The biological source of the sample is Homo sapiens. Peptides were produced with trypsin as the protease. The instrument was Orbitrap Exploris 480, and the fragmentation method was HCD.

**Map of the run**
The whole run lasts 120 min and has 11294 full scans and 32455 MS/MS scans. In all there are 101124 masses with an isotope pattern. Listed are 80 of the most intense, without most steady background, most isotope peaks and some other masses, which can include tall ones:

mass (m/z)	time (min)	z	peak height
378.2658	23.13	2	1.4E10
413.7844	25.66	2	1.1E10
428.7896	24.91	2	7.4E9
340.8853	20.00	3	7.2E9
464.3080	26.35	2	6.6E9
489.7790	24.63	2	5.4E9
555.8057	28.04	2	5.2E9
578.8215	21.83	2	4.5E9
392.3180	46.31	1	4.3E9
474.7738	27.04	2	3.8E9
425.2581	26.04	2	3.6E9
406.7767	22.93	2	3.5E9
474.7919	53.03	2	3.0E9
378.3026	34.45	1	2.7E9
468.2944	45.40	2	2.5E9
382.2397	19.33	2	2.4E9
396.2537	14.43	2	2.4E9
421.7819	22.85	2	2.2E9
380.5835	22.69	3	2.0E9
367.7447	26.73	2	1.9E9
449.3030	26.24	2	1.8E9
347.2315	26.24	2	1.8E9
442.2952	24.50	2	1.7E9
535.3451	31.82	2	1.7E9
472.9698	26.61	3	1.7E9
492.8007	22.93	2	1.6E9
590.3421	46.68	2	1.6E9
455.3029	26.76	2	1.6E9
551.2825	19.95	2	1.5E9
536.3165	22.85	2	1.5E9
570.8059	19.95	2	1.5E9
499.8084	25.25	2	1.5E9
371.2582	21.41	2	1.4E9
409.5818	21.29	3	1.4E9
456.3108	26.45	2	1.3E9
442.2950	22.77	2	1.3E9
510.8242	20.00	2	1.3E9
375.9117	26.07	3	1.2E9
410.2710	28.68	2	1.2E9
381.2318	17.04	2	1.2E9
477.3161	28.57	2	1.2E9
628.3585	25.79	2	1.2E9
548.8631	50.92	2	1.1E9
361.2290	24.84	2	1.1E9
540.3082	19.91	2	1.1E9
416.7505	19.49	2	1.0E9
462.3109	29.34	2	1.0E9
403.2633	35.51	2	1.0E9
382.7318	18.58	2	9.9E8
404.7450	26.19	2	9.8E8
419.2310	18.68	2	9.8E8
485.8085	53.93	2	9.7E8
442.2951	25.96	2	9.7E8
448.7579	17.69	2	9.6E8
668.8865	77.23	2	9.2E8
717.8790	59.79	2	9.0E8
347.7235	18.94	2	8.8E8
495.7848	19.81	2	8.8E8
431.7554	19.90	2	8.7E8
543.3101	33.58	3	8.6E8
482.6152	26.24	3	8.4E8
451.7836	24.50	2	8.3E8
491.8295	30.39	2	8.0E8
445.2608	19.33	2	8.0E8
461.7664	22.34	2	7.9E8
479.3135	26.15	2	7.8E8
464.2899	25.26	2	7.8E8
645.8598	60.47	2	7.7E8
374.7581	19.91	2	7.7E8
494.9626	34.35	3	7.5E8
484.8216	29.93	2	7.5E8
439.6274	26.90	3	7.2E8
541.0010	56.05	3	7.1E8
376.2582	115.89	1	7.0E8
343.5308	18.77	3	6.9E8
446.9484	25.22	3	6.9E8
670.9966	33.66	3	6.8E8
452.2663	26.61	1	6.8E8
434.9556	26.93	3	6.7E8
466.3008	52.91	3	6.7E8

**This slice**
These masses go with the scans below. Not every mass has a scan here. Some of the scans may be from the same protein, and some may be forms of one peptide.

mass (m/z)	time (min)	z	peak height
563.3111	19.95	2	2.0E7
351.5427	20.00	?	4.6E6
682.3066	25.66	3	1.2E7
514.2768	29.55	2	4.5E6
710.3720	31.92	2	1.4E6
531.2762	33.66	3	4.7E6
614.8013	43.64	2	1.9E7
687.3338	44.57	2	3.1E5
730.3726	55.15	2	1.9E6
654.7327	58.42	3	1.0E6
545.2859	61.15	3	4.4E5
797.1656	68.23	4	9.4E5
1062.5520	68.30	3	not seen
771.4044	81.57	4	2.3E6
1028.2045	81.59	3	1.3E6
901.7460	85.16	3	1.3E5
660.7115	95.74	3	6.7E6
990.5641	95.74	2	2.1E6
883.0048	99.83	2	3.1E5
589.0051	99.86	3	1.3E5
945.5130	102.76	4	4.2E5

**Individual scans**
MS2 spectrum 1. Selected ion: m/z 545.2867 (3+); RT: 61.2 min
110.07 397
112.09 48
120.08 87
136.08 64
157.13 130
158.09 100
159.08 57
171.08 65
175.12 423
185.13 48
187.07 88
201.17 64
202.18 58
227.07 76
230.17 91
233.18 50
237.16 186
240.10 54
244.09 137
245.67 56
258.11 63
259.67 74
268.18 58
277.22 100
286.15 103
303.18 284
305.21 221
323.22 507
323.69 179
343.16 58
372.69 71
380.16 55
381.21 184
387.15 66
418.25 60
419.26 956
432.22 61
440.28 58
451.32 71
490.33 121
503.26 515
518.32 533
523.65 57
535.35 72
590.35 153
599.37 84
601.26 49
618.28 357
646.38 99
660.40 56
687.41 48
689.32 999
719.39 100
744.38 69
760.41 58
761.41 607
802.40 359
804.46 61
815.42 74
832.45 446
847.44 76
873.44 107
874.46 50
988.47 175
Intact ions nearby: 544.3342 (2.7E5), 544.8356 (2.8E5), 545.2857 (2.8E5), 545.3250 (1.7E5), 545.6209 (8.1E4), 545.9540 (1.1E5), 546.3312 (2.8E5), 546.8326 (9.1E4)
Best candidate: [TMTpro]-NVQDAIADAEQR 0.99
Source protein: Keratin, type II cytoskeletal 2 epidermal (KRT2, P35908) (or a close relative), a common contaminant
Matched peaks: 112.09 -> R-17 immonium; 157.13 -> AI-28 internal; 158.09 -> y1-17; 159.08 -> DA-28 internal; 175.12 -> y1; 185.13 -> AI internal; 187.07 -> DA internal; 240.10 -> EQ-18 internal; 244.09 -> QD internal; 258.11 -> EQ internal; 286.15 -> y2-17; 303.18 -> y2; 305.21 -> cleaved tag; 343.16 -> VQD internal; 387.15 -> ADAE internal; 419.26 -> b1; 432.22 -> y3; 490.33 -> a2; 503.26 -> y4; 518.32 -> b2; 601.26 -> y5-17; 618.28 -> y5; 646.38 -> b3; 689.32 -> y6; 744.38 -> b4-17; 761.41 -> b4; 802.40 -> y7; 815.42 -> b5-17; 832.45 -> b5; 873.44 -> y8; 988.47 -> y9

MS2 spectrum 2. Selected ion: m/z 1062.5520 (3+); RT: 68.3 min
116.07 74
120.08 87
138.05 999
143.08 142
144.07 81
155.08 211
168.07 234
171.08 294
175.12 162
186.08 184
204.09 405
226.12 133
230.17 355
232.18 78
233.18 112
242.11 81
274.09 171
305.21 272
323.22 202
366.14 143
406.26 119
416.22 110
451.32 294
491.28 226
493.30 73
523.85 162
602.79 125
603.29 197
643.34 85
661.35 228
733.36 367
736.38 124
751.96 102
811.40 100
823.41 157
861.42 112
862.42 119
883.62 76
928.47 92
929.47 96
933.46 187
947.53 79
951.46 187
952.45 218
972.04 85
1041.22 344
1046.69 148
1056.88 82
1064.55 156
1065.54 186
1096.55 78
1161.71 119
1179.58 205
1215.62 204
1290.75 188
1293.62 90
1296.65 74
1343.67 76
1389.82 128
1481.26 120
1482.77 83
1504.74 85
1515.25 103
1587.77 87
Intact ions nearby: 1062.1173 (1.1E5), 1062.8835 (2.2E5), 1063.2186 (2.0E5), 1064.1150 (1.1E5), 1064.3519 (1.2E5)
Best candidate: [TMTpro]-TSQN[Deamidated]SELNNM[Oxidation]QDLVEDYK[TMTpro]K[TMTpro] 0.75; else [TMTpro]-TSQ[Deamidated]NSELNNM[Oxidation]QDLVEDYK[TMTpro]K[TMTpro] 0.20
The fragments leave the site open.
Source protein: Keratin, type II cytoskeletal 2 epidermal (KRT2, P35908) (or a close relative), a common contaminant
Matched peaks (top candidate): 305.21 -> cleaved tag; 406.26 -> b1; 451.32 -> y1; 493.30 -> b2; 523.85 -> y3^2; 736.38 -> b4; 751.96 -> y7^2; 823.41 -> b5; 883.62 -> y2; 952.45 -> b6; 1041.22 -> prec-64^3; 1046.69 -> y3; 1056.88 -> prec-17^3; 1065.54 -> b7; 1161.71 -> y4; 1179.58 -> b8; 1290.75 -> y5; 1293.62 -> b9; 1389.82 -> y6

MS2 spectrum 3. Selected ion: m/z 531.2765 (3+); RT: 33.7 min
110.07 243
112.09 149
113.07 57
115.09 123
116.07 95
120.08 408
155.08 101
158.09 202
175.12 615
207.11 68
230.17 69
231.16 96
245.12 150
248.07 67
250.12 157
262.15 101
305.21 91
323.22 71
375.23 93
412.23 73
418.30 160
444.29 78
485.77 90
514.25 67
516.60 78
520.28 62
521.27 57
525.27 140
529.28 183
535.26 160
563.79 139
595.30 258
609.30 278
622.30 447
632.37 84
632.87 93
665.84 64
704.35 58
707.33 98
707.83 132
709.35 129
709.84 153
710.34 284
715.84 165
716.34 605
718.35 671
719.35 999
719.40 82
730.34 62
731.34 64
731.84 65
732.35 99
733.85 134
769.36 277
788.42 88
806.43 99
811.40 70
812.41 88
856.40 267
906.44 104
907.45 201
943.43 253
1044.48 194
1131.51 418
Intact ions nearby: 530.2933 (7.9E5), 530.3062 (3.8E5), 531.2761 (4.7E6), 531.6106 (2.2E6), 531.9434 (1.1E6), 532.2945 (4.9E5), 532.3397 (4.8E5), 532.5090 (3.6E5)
Best candidate: [TMTpro]-RSTSSFSC[Carbamidomethyl]LSR 0.99
Source protein: Keratin, type II cytoskeletal 2 epidermal (KRT2, P35908) (or a close relative), a common contaminant
Matched peaks: 112.09 -> R-17 immonium; 120.08 -> F immonium; 158.09 -> y1-17; 175.12 -> y1; 231.16 -> b1^2; 245.12 -> y2-17; 248.07 -> SC[Carbamidomethyl] internal; 262.15 -> y2; 305.21 -> cleaved tag; 375.23 -> y3; 412.23 -> b5^2; 485.77 -> b6^2; 520.28 -> b7-18^2; 525.27 -> prec-18^3; 529.28 -> b7^2; 535.26 -> y4; 609.30 -> b8^2; 622.30 -> y5; 632.37 -> b3-17; 665.84 -> b9^2; 719.40 -> b4-17; 769.36 -> y6; 806.43 -> b5-17; 856.40 -> y7; 943.43 -> y8; 1044.48 -> y9; 1131.51 -> y10

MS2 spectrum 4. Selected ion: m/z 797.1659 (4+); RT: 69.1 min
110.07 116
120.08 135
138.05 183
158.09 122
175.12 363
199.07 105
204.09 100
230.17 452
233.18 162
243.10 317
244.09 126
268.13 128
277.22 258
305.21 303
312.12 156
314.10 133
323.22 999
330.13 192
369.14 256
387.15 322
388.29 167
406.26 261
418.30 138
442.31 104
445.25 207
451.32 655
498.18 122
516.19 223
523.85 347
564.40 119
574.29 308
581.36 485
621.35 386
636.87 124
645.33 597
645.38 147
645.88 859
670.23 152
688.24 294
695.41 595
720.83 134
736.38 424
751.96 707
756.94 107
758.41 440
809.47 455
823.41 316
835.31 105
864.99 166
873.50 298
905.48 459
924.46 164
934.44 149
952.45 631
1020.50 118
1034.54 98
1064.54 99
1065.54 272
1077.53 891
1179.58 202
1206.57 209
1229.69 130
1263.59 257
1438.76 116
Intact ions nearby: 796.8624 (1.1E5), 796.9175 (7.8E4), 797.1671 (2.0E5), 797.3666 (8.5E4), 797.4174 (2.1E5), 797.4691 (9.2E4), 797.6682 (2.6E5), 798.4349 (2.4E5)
Best candidate: [TMTpro]-TSQN[Deamidated]SELNNM[Oxidation]QDLVEDYK[TMTpro]K[TMTpro] 0.98
Source protein: Keratin, type II cytoskeletal 2 epidermal (KRT2, P35908) (or a close relative), a common contaminant
Matched peaks: 244.09 -> QN[Deamidated] internal; 305.21 -> cleaved tag; 406.26 -> b1; 442.31 -> y2^2; 451.32 -> y1; 523.85 -> y3^2; 581.36 -> y4^2; 621.35 -> b3; 636.87 -> y5-18^2; 645.88 -> y5^2; 695.41 -> y6^2; 736.38 -> b4; 751.96 -> y7^2; 809.47 -> y8^2; 823.41 -> b5; 864.99 -> y9-17^2; 873.50 -> y9^2; 924.46 -> a6; 934.44 -> b6-18; 952.45 -> b6; 1065.54 -> b7; 1179.58 -> b8

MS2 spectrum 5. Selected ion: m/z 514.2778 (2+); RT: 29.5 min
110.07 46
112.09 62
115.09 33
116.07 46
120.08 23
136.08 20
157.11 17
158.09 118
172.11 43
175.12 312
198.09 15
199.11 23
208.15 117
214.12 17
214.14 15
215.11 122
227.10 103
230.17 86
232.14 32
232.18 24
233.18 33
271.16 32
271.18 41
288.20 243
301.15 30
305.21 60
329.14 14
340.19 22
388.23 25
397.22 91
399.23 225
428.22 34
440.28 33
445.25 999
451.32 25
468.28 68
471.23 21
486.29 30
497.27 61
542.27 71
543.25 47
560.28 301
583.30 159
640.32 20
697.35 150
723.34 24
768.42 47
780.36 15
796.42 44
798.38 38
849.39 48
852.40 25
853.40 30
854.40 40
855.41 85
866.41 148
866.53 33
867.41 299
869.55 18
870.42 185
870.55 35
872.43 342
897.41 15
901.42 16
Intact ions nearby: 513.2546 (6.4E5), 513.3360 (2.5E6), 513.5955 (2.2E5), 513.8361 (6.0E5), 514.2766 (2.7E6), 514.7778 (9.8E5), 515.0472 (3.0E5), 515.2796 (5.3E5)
Best candidate: [TMTpro]-YN[Deamidated]GGVGR 0.99
Source protein: Large ribosomal subunit protein uL22 (RPL17, P18621)
Matched peaks: 112.09 -> R-17 immonium; 136.08 -> Y immonium; 157.11 -> y1-18; 158.09 -> y1-17; 175.12 -> y1; 214.12 -> GGV internal; 215.11 -> y2-17; 232.14 -> y2; 305.21 -> cleaved tag; 329.14 -> N[Deamidated]GGV internal; 388.23 -> y4; 428.22 -> y5-17; 440.28 -> a1; 445.25 -> y5; 468.28 -> b1; 543.25 -> y6-17; 560.28 -> y6; 583.30 -> b2; 640.32 -> b3; 697.35 -> b4; 768.42 -> a5; 796.42 -> b5

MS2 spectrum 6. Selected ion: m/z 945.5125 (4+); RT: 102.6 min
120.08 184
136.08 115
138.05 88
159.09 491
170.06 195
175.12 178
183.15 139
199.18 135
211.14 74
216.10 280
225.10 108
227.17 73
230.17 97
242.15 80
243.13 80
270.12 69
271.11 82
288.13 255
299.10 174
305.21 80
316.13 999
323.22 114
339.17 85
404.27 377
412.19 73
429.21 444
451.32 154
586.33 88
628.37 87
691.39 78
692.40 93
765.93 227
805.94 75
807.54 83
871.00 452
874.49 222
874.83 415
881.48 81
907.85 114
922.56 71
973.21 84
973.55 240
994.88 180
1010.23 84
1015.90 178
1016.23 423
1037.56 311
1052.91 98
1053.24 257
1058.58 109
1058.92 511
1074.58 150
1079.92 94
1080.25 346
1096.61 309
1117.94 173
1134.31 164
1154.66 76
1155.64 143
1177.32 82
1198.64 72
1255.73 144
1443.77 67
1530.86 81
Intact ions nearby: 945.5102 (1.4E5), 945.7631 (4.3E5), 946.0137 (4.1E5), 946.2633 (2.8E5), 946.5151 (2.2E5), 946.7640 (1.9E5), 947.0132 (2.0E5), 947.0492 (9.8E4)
Best candidate: WELLQQM[Oxidation]NVGTRPINLEPIFQGYIDSLK[TMTpro]R 0.65; else WELLQQMNVGTRP[Oxidation]INLEPIFQGYIDSLK[TMTpro]R 0.20
The fragments leave the site open.
Source protein: Keratin, type II cytoskeletal 2 epidermal (KRT2, P35908) (or a close relative), a common contaminant
Matched peaks (top candidate): 120.08 -> F immonium; 136.08 -> Y immonium; 159.09 -> W immonium; 175.12 -> y1; 183.15 -> PI-28 internal; 199.18 -> LL-28 internal; 211.14 -> PI internal; 227.17 -> LL internal; 242.15 -> LQ internal; 243.13 -> EL internal; 288.13 -> a2; 305.21 -> cleaved tag; 316.13 -> b2; 404.27 -> y4^2; 429.21 -> b3; 628.37 -> y8^2; 692.40 -> y9^2; 765.93 -> y10^2; 807.54 -> y4; 871.00 -> y12^2; 874.49 -> y20^3; 874.83 -> y20^3 iso1; 922.56 -> y5; 1079.92 -> y25^3; 1080.25 -> y25^3 iso1; 1096.61 -> y16-18^2; 1255.73 -> y8; 1530.86 -> y10

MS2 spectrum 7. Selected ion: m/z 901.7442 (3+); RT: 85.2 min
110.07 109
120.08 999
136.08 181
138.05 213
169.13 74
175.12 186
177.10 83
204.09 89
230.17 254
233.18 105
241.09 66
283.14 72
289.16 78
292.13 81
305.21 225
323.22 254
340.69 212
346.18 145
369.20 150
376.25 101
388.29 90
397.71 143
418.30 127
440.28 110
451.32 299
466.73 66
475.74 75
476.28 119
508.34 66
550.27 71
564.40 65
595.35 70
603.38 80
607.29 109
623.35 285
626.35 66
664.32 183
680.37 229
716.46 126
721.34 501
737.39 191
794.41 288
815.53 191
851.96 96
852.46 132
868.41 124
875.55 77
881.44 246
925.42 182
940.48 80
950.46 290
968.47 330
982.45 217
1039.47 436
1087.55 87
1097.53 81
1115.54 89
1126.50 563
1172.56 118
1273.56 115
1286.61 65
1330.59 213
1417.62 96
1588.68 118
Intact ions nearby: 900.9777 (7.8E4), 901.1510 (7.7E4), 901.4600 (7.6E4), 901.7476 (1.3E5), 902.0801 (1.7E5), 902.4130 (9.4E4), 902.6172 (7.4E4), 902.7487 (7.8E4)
Best candidate: [TMTpro]-GGGFGGGSSFGGGSGFSGGGFGGGGFGGGR 0.99
Source protein: Keratin, type II cytoskeletal 2 epidermal (KRT2, P35908) (or a close relative), a common contaminant
Matched peaks: 120.08 -> F immonium; 175.12 -> y1; 289.16 -> y3; 292.13 -> SFG internal; 305.21 -> cleaved tag; 346.18 -> y4; 476.28 -> b3; 550.27 -> y6; 595.35 -> a4; 607.29 -> y7; 623.35 -> b4; 664.32 -> y8; 680.37 -> b5; 721.34 -> y9; 737.39 -> b6; 794.41 -> b7; 868.41 -> y10; 881.44 -> b8; 925.42 -> y11; 940.48 -> a9; 950.46 -> b9-18; 968.47 -> b9; 982.45 -> y12; 1039.47 -> y13; 1087.55 -> a10; 1097.53 -> b10-18; 1115.54 -> b10; 1126.50 -> y14; 1172.56 -> b11; 1273.56 -> y15; 1286.61 -> b13; 1330.59 -> y16; 1417.62 -> y17; 1588.68 -> y20

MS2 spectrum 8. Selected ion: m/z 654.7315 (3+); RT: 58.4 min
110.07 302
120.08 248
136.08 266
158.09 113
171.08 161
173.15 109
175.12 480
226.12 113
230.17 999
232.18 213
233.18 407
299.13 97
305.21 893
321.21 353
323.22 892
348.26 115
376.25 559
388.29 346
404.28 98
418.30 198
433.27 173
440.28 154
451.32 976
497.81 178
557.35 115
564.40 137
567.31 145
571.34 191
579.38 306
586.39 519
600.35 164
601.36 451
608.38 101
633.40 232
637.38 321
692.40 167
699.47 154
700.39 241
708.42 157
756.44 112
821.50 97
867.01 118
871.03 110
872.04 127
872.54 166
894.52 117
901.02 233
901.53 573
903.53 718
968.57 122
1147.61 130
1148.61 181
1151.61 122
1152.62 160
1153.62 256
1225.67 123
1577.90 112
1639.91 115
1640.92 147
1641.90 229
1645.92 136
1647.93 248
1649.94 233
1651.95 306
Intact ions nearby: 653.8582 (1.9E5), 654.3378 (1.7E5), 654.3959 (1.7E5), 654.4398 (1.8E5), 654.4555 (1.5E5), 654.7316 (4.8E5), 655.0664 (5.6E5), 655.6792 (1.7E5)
Best candidate: [TMTpro]-K[TMTpro]QEFLEQK[TMTpro] 0.99
Source protein: Charged multivesicular body protein 4a (CHMP4A, Q9BY43)
Matched peaks: 120.08 -> F immonium; 305.21 -> cleaved tag; 451.32 -> y1; 497.81 -> b3^2; 571.34 -> b4^2; 579.38 -> y2; 692.40 -> b6^2; 708.42 -> y3; 756.44 -> b7^2; 821.50 -> y4; 968.57 -> y5; 1225.67 -> y7

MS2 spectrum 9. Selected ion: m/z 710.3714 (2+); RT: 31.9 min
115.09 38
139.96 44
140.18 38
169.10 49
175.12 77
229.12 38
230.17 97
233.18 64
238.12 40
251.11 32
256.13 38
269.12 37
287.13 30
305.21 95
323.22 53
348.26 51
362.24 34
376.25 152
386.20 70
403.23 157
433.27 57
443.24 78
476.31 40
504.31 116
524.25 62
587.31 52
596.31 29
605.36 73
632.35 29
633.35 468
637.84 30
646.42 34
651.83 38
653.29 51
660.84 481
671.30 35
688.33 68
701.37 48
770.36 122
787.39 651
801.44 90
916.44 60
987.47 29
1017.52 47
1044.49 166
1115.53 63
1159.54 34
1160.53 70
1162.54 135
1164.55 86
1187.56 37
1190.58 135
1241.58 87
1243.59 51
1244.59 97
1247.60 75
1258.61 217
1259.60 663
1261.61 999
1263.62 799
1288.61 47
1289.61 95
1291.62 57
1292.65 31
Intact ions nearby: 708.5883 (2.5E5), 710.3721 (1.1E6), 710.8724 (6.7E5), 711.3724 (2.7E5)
Best candidate: [TMTpro]-AGAEPASEREV 0.99
Source protein: Isoform LMW of Kininogen-1 (KNG1, P01042-2) (or a close relative)
Matched peaks: 229.12 -> y2-18; 238.12 -> PAS-18 internal; 256.13 -> PAS internal; 305.21 -> cleaved tag; 348.26 -> a1; 376.25 -> b1; 386.20 -> y3-17; 403.23 -> y3; 433.27 -> b2; 476.31 -> a3; 504.31 -> b3; 587.31 -> b9^2; 605.36 -> a4; 633.35 -> b4; 651.83 -> b10^2; 701.37 -> prec-18^2; 770.36 -> y7-17; 787.39 -> y7; 801.44 -> b6; 916.44 -> y8; 987.47 -> y9; 1017.52 -> b8; 1044.49 -> y10

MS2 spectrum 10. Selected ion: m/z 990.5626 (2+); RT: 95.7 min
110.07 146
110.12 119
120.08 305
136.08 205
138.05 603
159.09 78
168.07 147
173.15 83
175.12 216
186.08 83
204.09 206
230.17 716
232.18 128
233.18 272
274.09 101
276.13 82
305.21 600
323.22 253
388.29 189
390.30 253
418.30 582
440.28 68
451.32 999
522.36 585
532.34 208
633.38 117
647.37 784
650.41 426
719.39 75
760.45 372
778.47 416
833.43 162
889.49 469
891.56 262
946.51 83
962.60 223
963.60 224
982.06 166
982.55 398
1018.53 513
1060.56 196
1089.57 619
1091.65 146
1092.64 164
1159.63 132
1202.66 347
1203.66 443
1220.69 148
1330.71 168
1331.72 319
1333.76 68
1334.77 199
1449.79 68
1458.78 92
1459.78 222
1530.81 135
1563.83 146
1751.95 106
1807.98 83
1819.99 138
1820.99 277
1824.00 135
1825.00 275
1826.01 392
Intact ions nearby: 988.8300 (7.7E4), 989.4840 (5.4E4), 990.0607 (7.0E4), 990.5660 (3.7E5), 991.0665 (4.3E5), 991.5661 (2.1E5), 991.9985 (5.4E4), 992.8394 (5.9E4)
Best candidate: [TMTpro]-LNDLEEALQQAK[TMTpro] 0.99
Source protein: Keratin, type II cytoskeletal 2 epidermal (KRT2, P35908) (or a close relative), a common contaminant
Matched peaks: 305.21 -> cleaved tag; 390.30 -> a1; 418.30 -> b1; 451.32 -> y1; 522.36 -> y2; 532.34 -> b2; 633.38 -> y3-17; 647.37 -> b3; 650.41 -> y3; 760.45 -> b4; 778.47 -> y4; 889.49 -> b5; 891.56 -> y5; 962.60 -> y6; 963.60 -> y6 iso1; 982.06 -> prec-17^2; 1018.53 -> b6; 1089.57 -> b7; 1202.66 -> b8; 1203.66 -> y8-17; 1220.69 -> y8; 1330.71 -> b9; 1333.76 -> y9; 1458.78 -> b10

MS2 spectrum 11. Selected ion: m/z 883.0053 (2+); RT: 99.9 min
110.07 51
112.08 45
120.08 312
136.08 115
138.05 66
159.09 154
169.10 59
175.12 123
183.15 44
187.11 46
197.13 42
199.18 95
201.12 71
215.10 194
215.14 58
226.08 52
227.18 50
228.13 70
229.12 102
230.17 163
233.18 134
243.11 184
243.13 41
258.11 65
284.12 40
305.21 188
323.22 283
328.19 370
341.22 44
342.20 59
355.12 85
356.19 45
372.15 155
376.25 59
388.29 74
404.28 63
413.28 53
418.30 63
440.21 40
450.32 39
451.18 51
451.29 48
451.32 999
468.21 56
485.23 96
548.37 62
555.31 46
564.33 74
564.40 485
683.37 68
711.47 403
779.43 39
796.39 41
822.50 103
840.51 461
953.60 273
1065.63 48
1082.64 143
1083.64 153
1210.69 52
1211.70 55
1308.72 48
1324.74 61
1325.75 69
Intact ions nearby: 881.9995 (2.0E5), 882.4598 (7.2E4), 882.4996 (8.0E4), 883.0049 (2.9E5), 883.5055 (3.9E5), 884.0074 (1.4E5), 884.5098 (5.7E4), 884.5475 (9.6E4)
Best candidate: VDLLNQEIEFLK[TMTpro] 0.99
Source protein: Keratin, type II cytoskeletal 2 epidermal (KRT2, P35908) (or a close relative), a common contaminant
Matched peaks: 120.08 -> F immonium; 187.11 -> a2; 199.18 -> LL-28 internal; 201.12 -> DL-28 internal; 215.10 -> b2; 215.14 -> EI-28 internal; 227.18 -> LL internal; 228.13 -> LN internal; 229.12 -> DL internal; 243.11 -> NQ internal; 243.13 -> EI internal; 258.11 -> QE internal; 305.21 -> cleaved tag; 328.19 -> b3; 341.22 -> LLN internal; 342.20 -> DLL internal; 356.19 -> LNQ internal; 372.15 -> NQE internal; 451.32 -> y1; 485.23 -> LNQE internal; 555.31 -> b5; 564.40 -> y2; 683.37 -> b6; 711.47 -> y3; 822.50 -> y4-18; 840.51 -> y4; 953.60 -> y5; 1082.64 -> y6; 1083.64 -> y6 iso1; 1210.69 -> y7; 1211.70 -> y7 iso1; 1324.74 -> y8; 1325.75 -> y8 iso1

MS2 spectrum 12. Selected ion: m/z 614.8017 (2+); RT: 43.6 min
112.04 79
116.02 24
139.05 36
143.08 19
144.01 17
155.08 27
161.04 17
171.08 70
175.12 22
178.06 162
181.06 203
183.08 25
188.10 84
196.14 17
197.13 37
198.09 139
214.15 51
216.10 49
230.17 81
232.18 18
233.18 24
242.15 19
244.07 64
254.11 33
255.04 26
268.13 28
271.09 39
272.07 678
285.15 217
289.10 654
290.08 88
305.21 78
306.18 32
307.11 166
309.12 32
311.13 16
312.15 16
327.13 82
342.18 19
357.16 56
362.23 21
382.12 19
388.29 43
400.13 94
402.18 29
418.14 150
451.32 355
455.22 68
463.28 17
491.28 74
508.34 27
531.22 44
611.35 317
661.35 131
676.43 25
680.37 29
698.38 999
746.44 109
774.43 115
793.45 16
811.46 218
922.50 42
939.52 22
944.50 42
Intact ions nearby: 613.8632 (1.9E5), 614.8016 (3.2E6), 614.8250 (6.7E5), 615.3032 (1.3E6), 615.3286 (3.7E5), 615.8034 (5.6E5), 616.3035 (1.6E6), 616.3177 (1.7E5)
Best candidate: [Acetyl]-SC[Carbamidomethyl]QISC[Carbamidomethyl]K[TMTpro] 0.99
Source protein: Keratin, type II cytoskeletal 2 epidermal (KRT2, P35908) (or a close relative), a common contaminant
Matched peaks: 214.15 -> QI-28 internal; 242.15 -> QI internal; 272.07 -> b2-18; 289.10 -> C[Carbamidomethyl]Q internal; 290.08 -> b2; 305.21 -> cleaved tag; 400.13 -> b3-18; 402.18 -> C[Carbamidomethyl]QI internal; 418.14 -> b3; 451.32 -> y1; 531.22 -> b4; 611.35 -> y2; 680.37 -> y3-18; 698.38 -> y3; 793.45 -> y4-18; 811.46 -> y4; 922.50 -> y5-17; 939.52 -> y5

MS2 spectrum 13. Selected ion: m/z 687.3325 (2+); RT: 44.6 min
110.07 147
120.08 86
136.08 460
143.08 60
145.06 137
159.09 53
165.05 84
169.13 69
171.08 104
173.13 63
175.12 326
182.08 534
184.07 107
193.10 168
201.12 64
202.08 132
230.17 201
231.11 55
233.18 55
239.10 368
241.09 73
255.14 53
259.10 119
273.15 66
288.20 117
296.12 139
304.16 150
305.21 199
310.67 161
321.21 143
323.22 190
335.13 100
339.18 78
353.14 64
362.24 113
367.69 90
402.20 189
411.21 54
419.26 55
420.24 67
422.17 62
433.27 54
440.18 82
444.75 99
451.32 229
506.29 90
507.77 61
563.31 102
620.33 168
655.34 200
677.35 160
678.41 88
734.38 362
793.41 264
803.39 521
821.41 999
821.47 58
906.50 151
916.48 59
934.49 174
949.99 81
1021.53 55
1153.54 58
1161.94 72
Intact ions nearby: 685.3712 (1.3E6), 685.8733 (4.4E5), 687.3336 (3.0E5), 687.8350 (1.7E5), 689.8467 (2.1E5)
Best candidate: [TMTpro]-GGSGGGGSISGGGY 0.99
Source protein: Keratin, type II cytoskeletal 2 epidermal (KRT2, P35908) (or a close relative), a common contaminant
Matched peaks: 136.08 -> Y immonium; 145.06 -> GS internal; 173.13 -> SI-28 internal; 182.08 -> y1; 184.07 -> GSG-18 internal; 201.12 -> SI internal; 202.08 -> GSG internal; 239.10 -> y2; 259.10 -> GSGG internal; 296.12 -> y3; 305.21 -> cleaved tag; 335.13 -> y4-18; 353.14 -> y4; 362.24 -> b1; 419.26 -> b2; 422.17 -> y5-18; 440.18 -> y5; 506.29 -> b3; 563.31 -> b4; 620.33 -> b5; 677.35 -> b6; 734.38 -> b7; 793.41 -> a8; 803.39 -> b8-18; 821.41 -> b8; 906.50 -> a9; 916.48 -> b9-18; 934.49 -> b9; 1021.53 -> b10

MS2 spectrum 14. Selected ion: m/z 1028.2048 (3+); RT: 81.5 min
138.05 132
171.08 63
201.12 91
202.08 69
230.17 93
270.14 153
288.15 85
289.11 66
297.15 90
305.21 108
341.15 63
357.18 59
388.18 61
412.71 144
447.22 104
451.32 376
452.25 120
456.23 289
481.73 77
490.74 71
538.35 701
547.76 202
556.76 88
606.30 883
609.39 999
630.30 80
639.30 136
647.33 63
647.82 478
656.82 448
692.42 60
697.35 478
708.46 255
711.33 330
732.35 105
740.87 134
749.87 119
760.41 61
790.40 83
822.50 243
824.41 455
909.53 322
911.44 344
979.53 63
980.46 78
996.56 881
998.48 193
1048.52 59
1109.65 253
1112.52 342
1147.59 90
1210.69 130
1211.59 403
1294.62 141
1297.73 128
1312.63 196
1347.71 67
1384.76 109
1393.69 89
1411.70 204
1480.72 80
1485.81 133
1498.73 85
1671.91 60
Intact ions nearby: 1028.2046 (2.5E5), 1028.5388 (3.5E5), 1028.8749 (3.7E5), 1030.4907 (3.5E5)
Best candidate: [TMTpro]-M[Oxidation]SGDLSSNVTVSVTSSTISSNVASK[TMTpro] 0.99
Source protein: Keratin, type II cytoskeletal 2 epidermal (KRT2, P35908) (or a close relative), a common contaminant
Matched peaks: 201.12 -> LS internal; 202.08 -> SN internal; 270.14 -> LSS-18 internal; 288.15 -> LSS internal; 289.11 -> SSN internal; 305.21 -> cleaved tag; 388.18 -> SSNV internal; 451.32 -> y1; 452.25 -> b1; 538.35 -> y2; 609.39 -> y3; 647.33 -> b4-64; 708.46 -> y4; 711.33 -> b4; 760.41 -> b5-64; 822.50 -> y5; 824.41 -> b5; 909.53 -> y6; 911.44 -> b6; 979.53 -> y7-17; 980.46 -> b7-18; 996.56 -> y7; 998.48 -> b7; 1048.52 -> b8-64; 1109.65 -> y8; 1112.52 -> b8; 1147.59 -> b9-64; 1210.69 -> y9; 1211.59 -> b9; 1294.62 -> b10-18; 1297.73 -> y10; 1312.63 -> b10; 1347.71 -> b11-64; 1384.76 -> y11; 1393.69 -> b11-18; 1411.70 -> b11; 1480.72 -> b12-18; 1485.81 -> y12; 1498.73 -> b12; 1671.91 -> y14

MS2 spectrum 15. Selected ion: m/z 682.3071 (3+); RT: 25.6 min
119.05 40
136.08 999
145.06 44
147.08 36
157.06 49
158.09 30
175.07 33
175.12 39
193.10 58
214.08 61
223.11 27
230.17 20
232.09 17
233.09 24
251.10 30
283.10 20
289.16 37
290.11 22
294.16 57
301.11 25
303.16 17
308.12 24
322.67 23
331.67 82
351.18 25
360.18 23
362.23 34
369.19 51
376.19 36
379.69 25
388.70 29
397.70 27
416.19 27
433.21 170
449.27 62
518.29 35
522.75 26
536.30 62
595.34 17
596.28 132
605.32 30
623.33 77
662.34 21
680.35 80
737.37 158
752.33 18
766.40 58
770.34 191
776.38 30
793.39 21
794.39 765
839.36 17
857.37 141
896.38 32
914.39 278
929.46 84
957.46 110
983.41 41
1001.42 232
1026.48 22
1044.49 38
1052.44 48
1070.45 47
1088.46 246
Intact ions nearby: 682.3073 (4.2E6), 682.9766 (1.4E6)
Best candidate: [TMTpro]-GSSSGGGYSSGSSSYGSGGR 0.99
Source protein: Keratin, type II cytoskeletal 2 epidermal (KRT2, P35908) (or a close relative), a common contaminant
Matched peaks: 136.08 -> Y immonium; 145.06 -> SG internal; 147.08 -> SS-28 internal; 157.06 -> SS-18 internal; 158.09 -> y1-17; 175.07 -> SS internal; 175.12 -> y1; 214.08 -> SSG-18 internal; 223.11 -> YS-28 internal; 232.09 -> SSG internal; 233.09 -> YS-18 internal; 251.10 -> YS internal; 289.16 -> y3; 290.11 -> GYS-18 internal; 308.12 -> GYS internal; 362.23 -> b1; 376.19 -> y4; 416.19 -> y5-17; 433.21 -> y5; 449.27 -> b2; 518.29 -> b3-18; 536.30 -> b3; 595.34 -> a4; 596.28 -> y6; 605.32 -> b4-18; 623.33 -> b4; 662.34 -> b5-18; 680.35 -> b5; 737.37 -> b6; 752.33 -> y8-18; 766.40 -> a7; 770.34 -> y8; 776.38 -> b7-18; 794.39 -> b7; 839.36 -> y9-18; 857.37 -> y9; 896.38 -> y10-18; 914.39 -> y10; 929.46 -> a8; 957.46 -> b8; 983.41 -> y11-18; 1001.42 -> y11; 1026.48 -> b9-18; 1044.49 -> b9; 1070.45 -> y12-18; 1088.46 -> y12

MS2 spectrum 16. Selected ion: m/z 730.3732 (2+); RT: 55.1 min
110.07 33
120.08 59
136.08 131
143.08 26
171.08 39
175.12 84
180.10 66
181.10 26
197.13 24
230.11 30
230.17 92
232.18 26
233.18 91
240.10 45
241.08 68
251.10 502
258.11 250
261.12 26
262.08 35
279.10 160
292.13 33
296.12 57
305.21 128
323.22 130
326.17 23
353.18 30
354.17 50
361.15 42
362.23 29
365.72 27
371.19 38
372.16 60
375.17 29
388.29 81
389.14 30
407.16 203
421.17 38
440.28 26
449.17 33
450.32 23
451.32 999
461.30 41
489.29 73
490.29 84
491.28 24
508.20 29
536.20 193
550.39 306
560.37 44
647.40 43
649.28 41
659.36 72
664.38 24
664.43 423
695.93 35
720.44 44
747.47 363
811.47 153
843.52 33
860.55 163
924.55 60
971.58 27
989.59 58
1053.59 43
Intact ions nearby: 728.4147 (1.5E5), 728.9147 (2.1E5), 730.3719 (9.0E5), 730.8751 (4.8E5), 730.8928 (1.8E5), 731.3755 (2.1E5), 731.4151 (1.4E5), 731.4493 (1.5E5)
Best candidate: DYQELM[Oxidation]NVK[TMTpro] 0.99
Source protein: Keratin, type II cytoskeletal 2 epidermal (KRT2, P35908) (or a close relative), a common contaminant
Matched peaks: 136.08 -> Y immonium; 230.11 -> QE-28 internal; 240.10 -> QE-18 internal; 251.10 -> a2; 258.11 -> QE internal; 261.12 -> LM[Oxidation] internal; 262.08 -> M[Oxidation]N internal; 279.10 -> b2; 292.13 -> YQ internal; 305.21 -> cleaved tag; 353.18 -> QEL-18 internal; 361.15 -> M[Oxidation]NV internal; 371.19 -> QEL internal; 375.17 -> LM[Oxidation]N internal; 389.14 -> b3-18; 407.16 -> b3; 421.17 -> YQE internal; 451.32 -> y1; 508.20 -> a4; 536.20 -> b4; 550.39 -> y2; 647.40 -> y3-17; 649.28 -> b5; 664.43 -> y3; 747.47 -> y4-64; 811.47 -> y4; 860.55 -> y5-64; 924.55 -> y5; 989.59 -> y6-64; 1053.59 -> y6

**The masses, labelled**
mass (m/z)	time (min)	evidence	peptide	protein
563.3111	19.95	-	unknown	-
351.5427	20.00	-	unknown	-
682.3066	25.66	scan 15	[TMTpro]-GSSSGGGYSSGSSSYGSGGR	KRT2 (or a close relative), a contaminant
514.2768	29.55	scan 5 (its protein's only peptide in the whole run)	[TMTpro]-YN[Deamidated]GGVGR	RPL17 (rests on one peptide)
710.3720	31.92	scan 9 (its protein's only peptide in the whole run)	[TMTpro]-AGAEPASEREV	KNG1 (or a close relative) (rests on one peptide)
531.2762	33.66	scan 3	[TMTpro]-RSTSSFSC[Carbamidomethyl]LSR	KRT2 (or a close relative), a contaminant
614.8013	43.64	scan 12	[Acetyl]-SC[Carbamidomethyl]QISC[Carbamidomethyl]K[TMTpro]	KRT2 (or a close relative), a contaminant
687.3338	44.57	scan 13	[TMTpro]-GGSGGGGSISGGGY	KRT2 (or a close relative), a contaminant
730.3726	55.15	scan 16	DYQELM[Oxidation]NVK[TMTpro]	KRT2 (or a close relative), a contaminant
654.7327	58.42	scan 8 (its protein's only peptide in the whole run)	[TMTpro]-K[TMTpro]QEFLEQK[TMTpro]	CHMP4A (rests on one peptide)
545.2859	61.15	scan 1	[TMTpro]-NVQDAIADAEQR	KRT2 (or a close relative), a contaminant
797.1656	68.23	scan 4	[TMTpro]-TSQN[Deamidated]SELNNM[Oxidation]QDLVEDYK[TMTpro]K[TMTpro]	KRT2 (or a close relative), a contaminant
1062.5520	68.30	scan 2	[TMTpro]-TSQN[Deamidated]SELNNM[Oxidation]QDLVEDYK[TMTpro]K[TMTpro] (site uncertain)	KRT2 (or a close relative), a contaminant
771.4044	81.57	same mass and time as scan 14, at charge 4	[TMTpro]-M[Oxidation]SGDLSSNVTVSVTSSTISSNVASK[TMTpro]	KRT2 (or a close relative), a contaminant
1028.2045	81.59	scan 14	[TMTpro]-M[Oxidation]SGDLSSNVTVSVTSSTISSNVASK[TMTpro]	KRT2 (or a close relative), a contaminant
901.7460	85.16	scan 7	[TMTpro]-GGGFGGGSSFGGGSGFSGGGFGGGGFGGGR	KRT2 (or a close relative), a contaminant
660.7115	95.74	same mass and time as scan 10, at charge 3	[TMTpro]-LNDLEEALQQAK[TMTpro]	KRT2 (or a close relative), a contaminant
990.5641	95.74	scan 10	[TMTpro]-LNDLEEALQQAK[TMTpro]	KRT2 (or a close relative), a contaminant
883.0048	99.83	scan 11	VDLLNQEIEFLK[TMTpro]	KRT2 (or a close relative), a contaminant
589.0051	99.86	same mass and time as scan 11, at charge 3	VDLLNQEIEFLK[TMTpro]	KRT2 (or a close relative), a contaminant
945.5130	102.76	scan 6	WELLQQM[Oxidation]NVGTRPINLEPIFQGYIDSLK[TMTpro]R (site uncertain)	KRT2 (or a close relative), a contaminant

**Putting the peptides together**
- Scans 1, 2, 3, 4, 6, 7, 10, 11, 12, 13, 14, 15 and 16: 12 peptides of Keratin, type II cytoskeletal 2 epidermal (KRT2, P35908), a common contaminant. These scans cover residues 2-8, 35-45, 93-122, 210-238, 248-266, 303-314, 419-430, 442-453, 462-470, 491-515, 525-544 and 550-563 of its 639 residues. 1 of the peptides could also come from a close relative.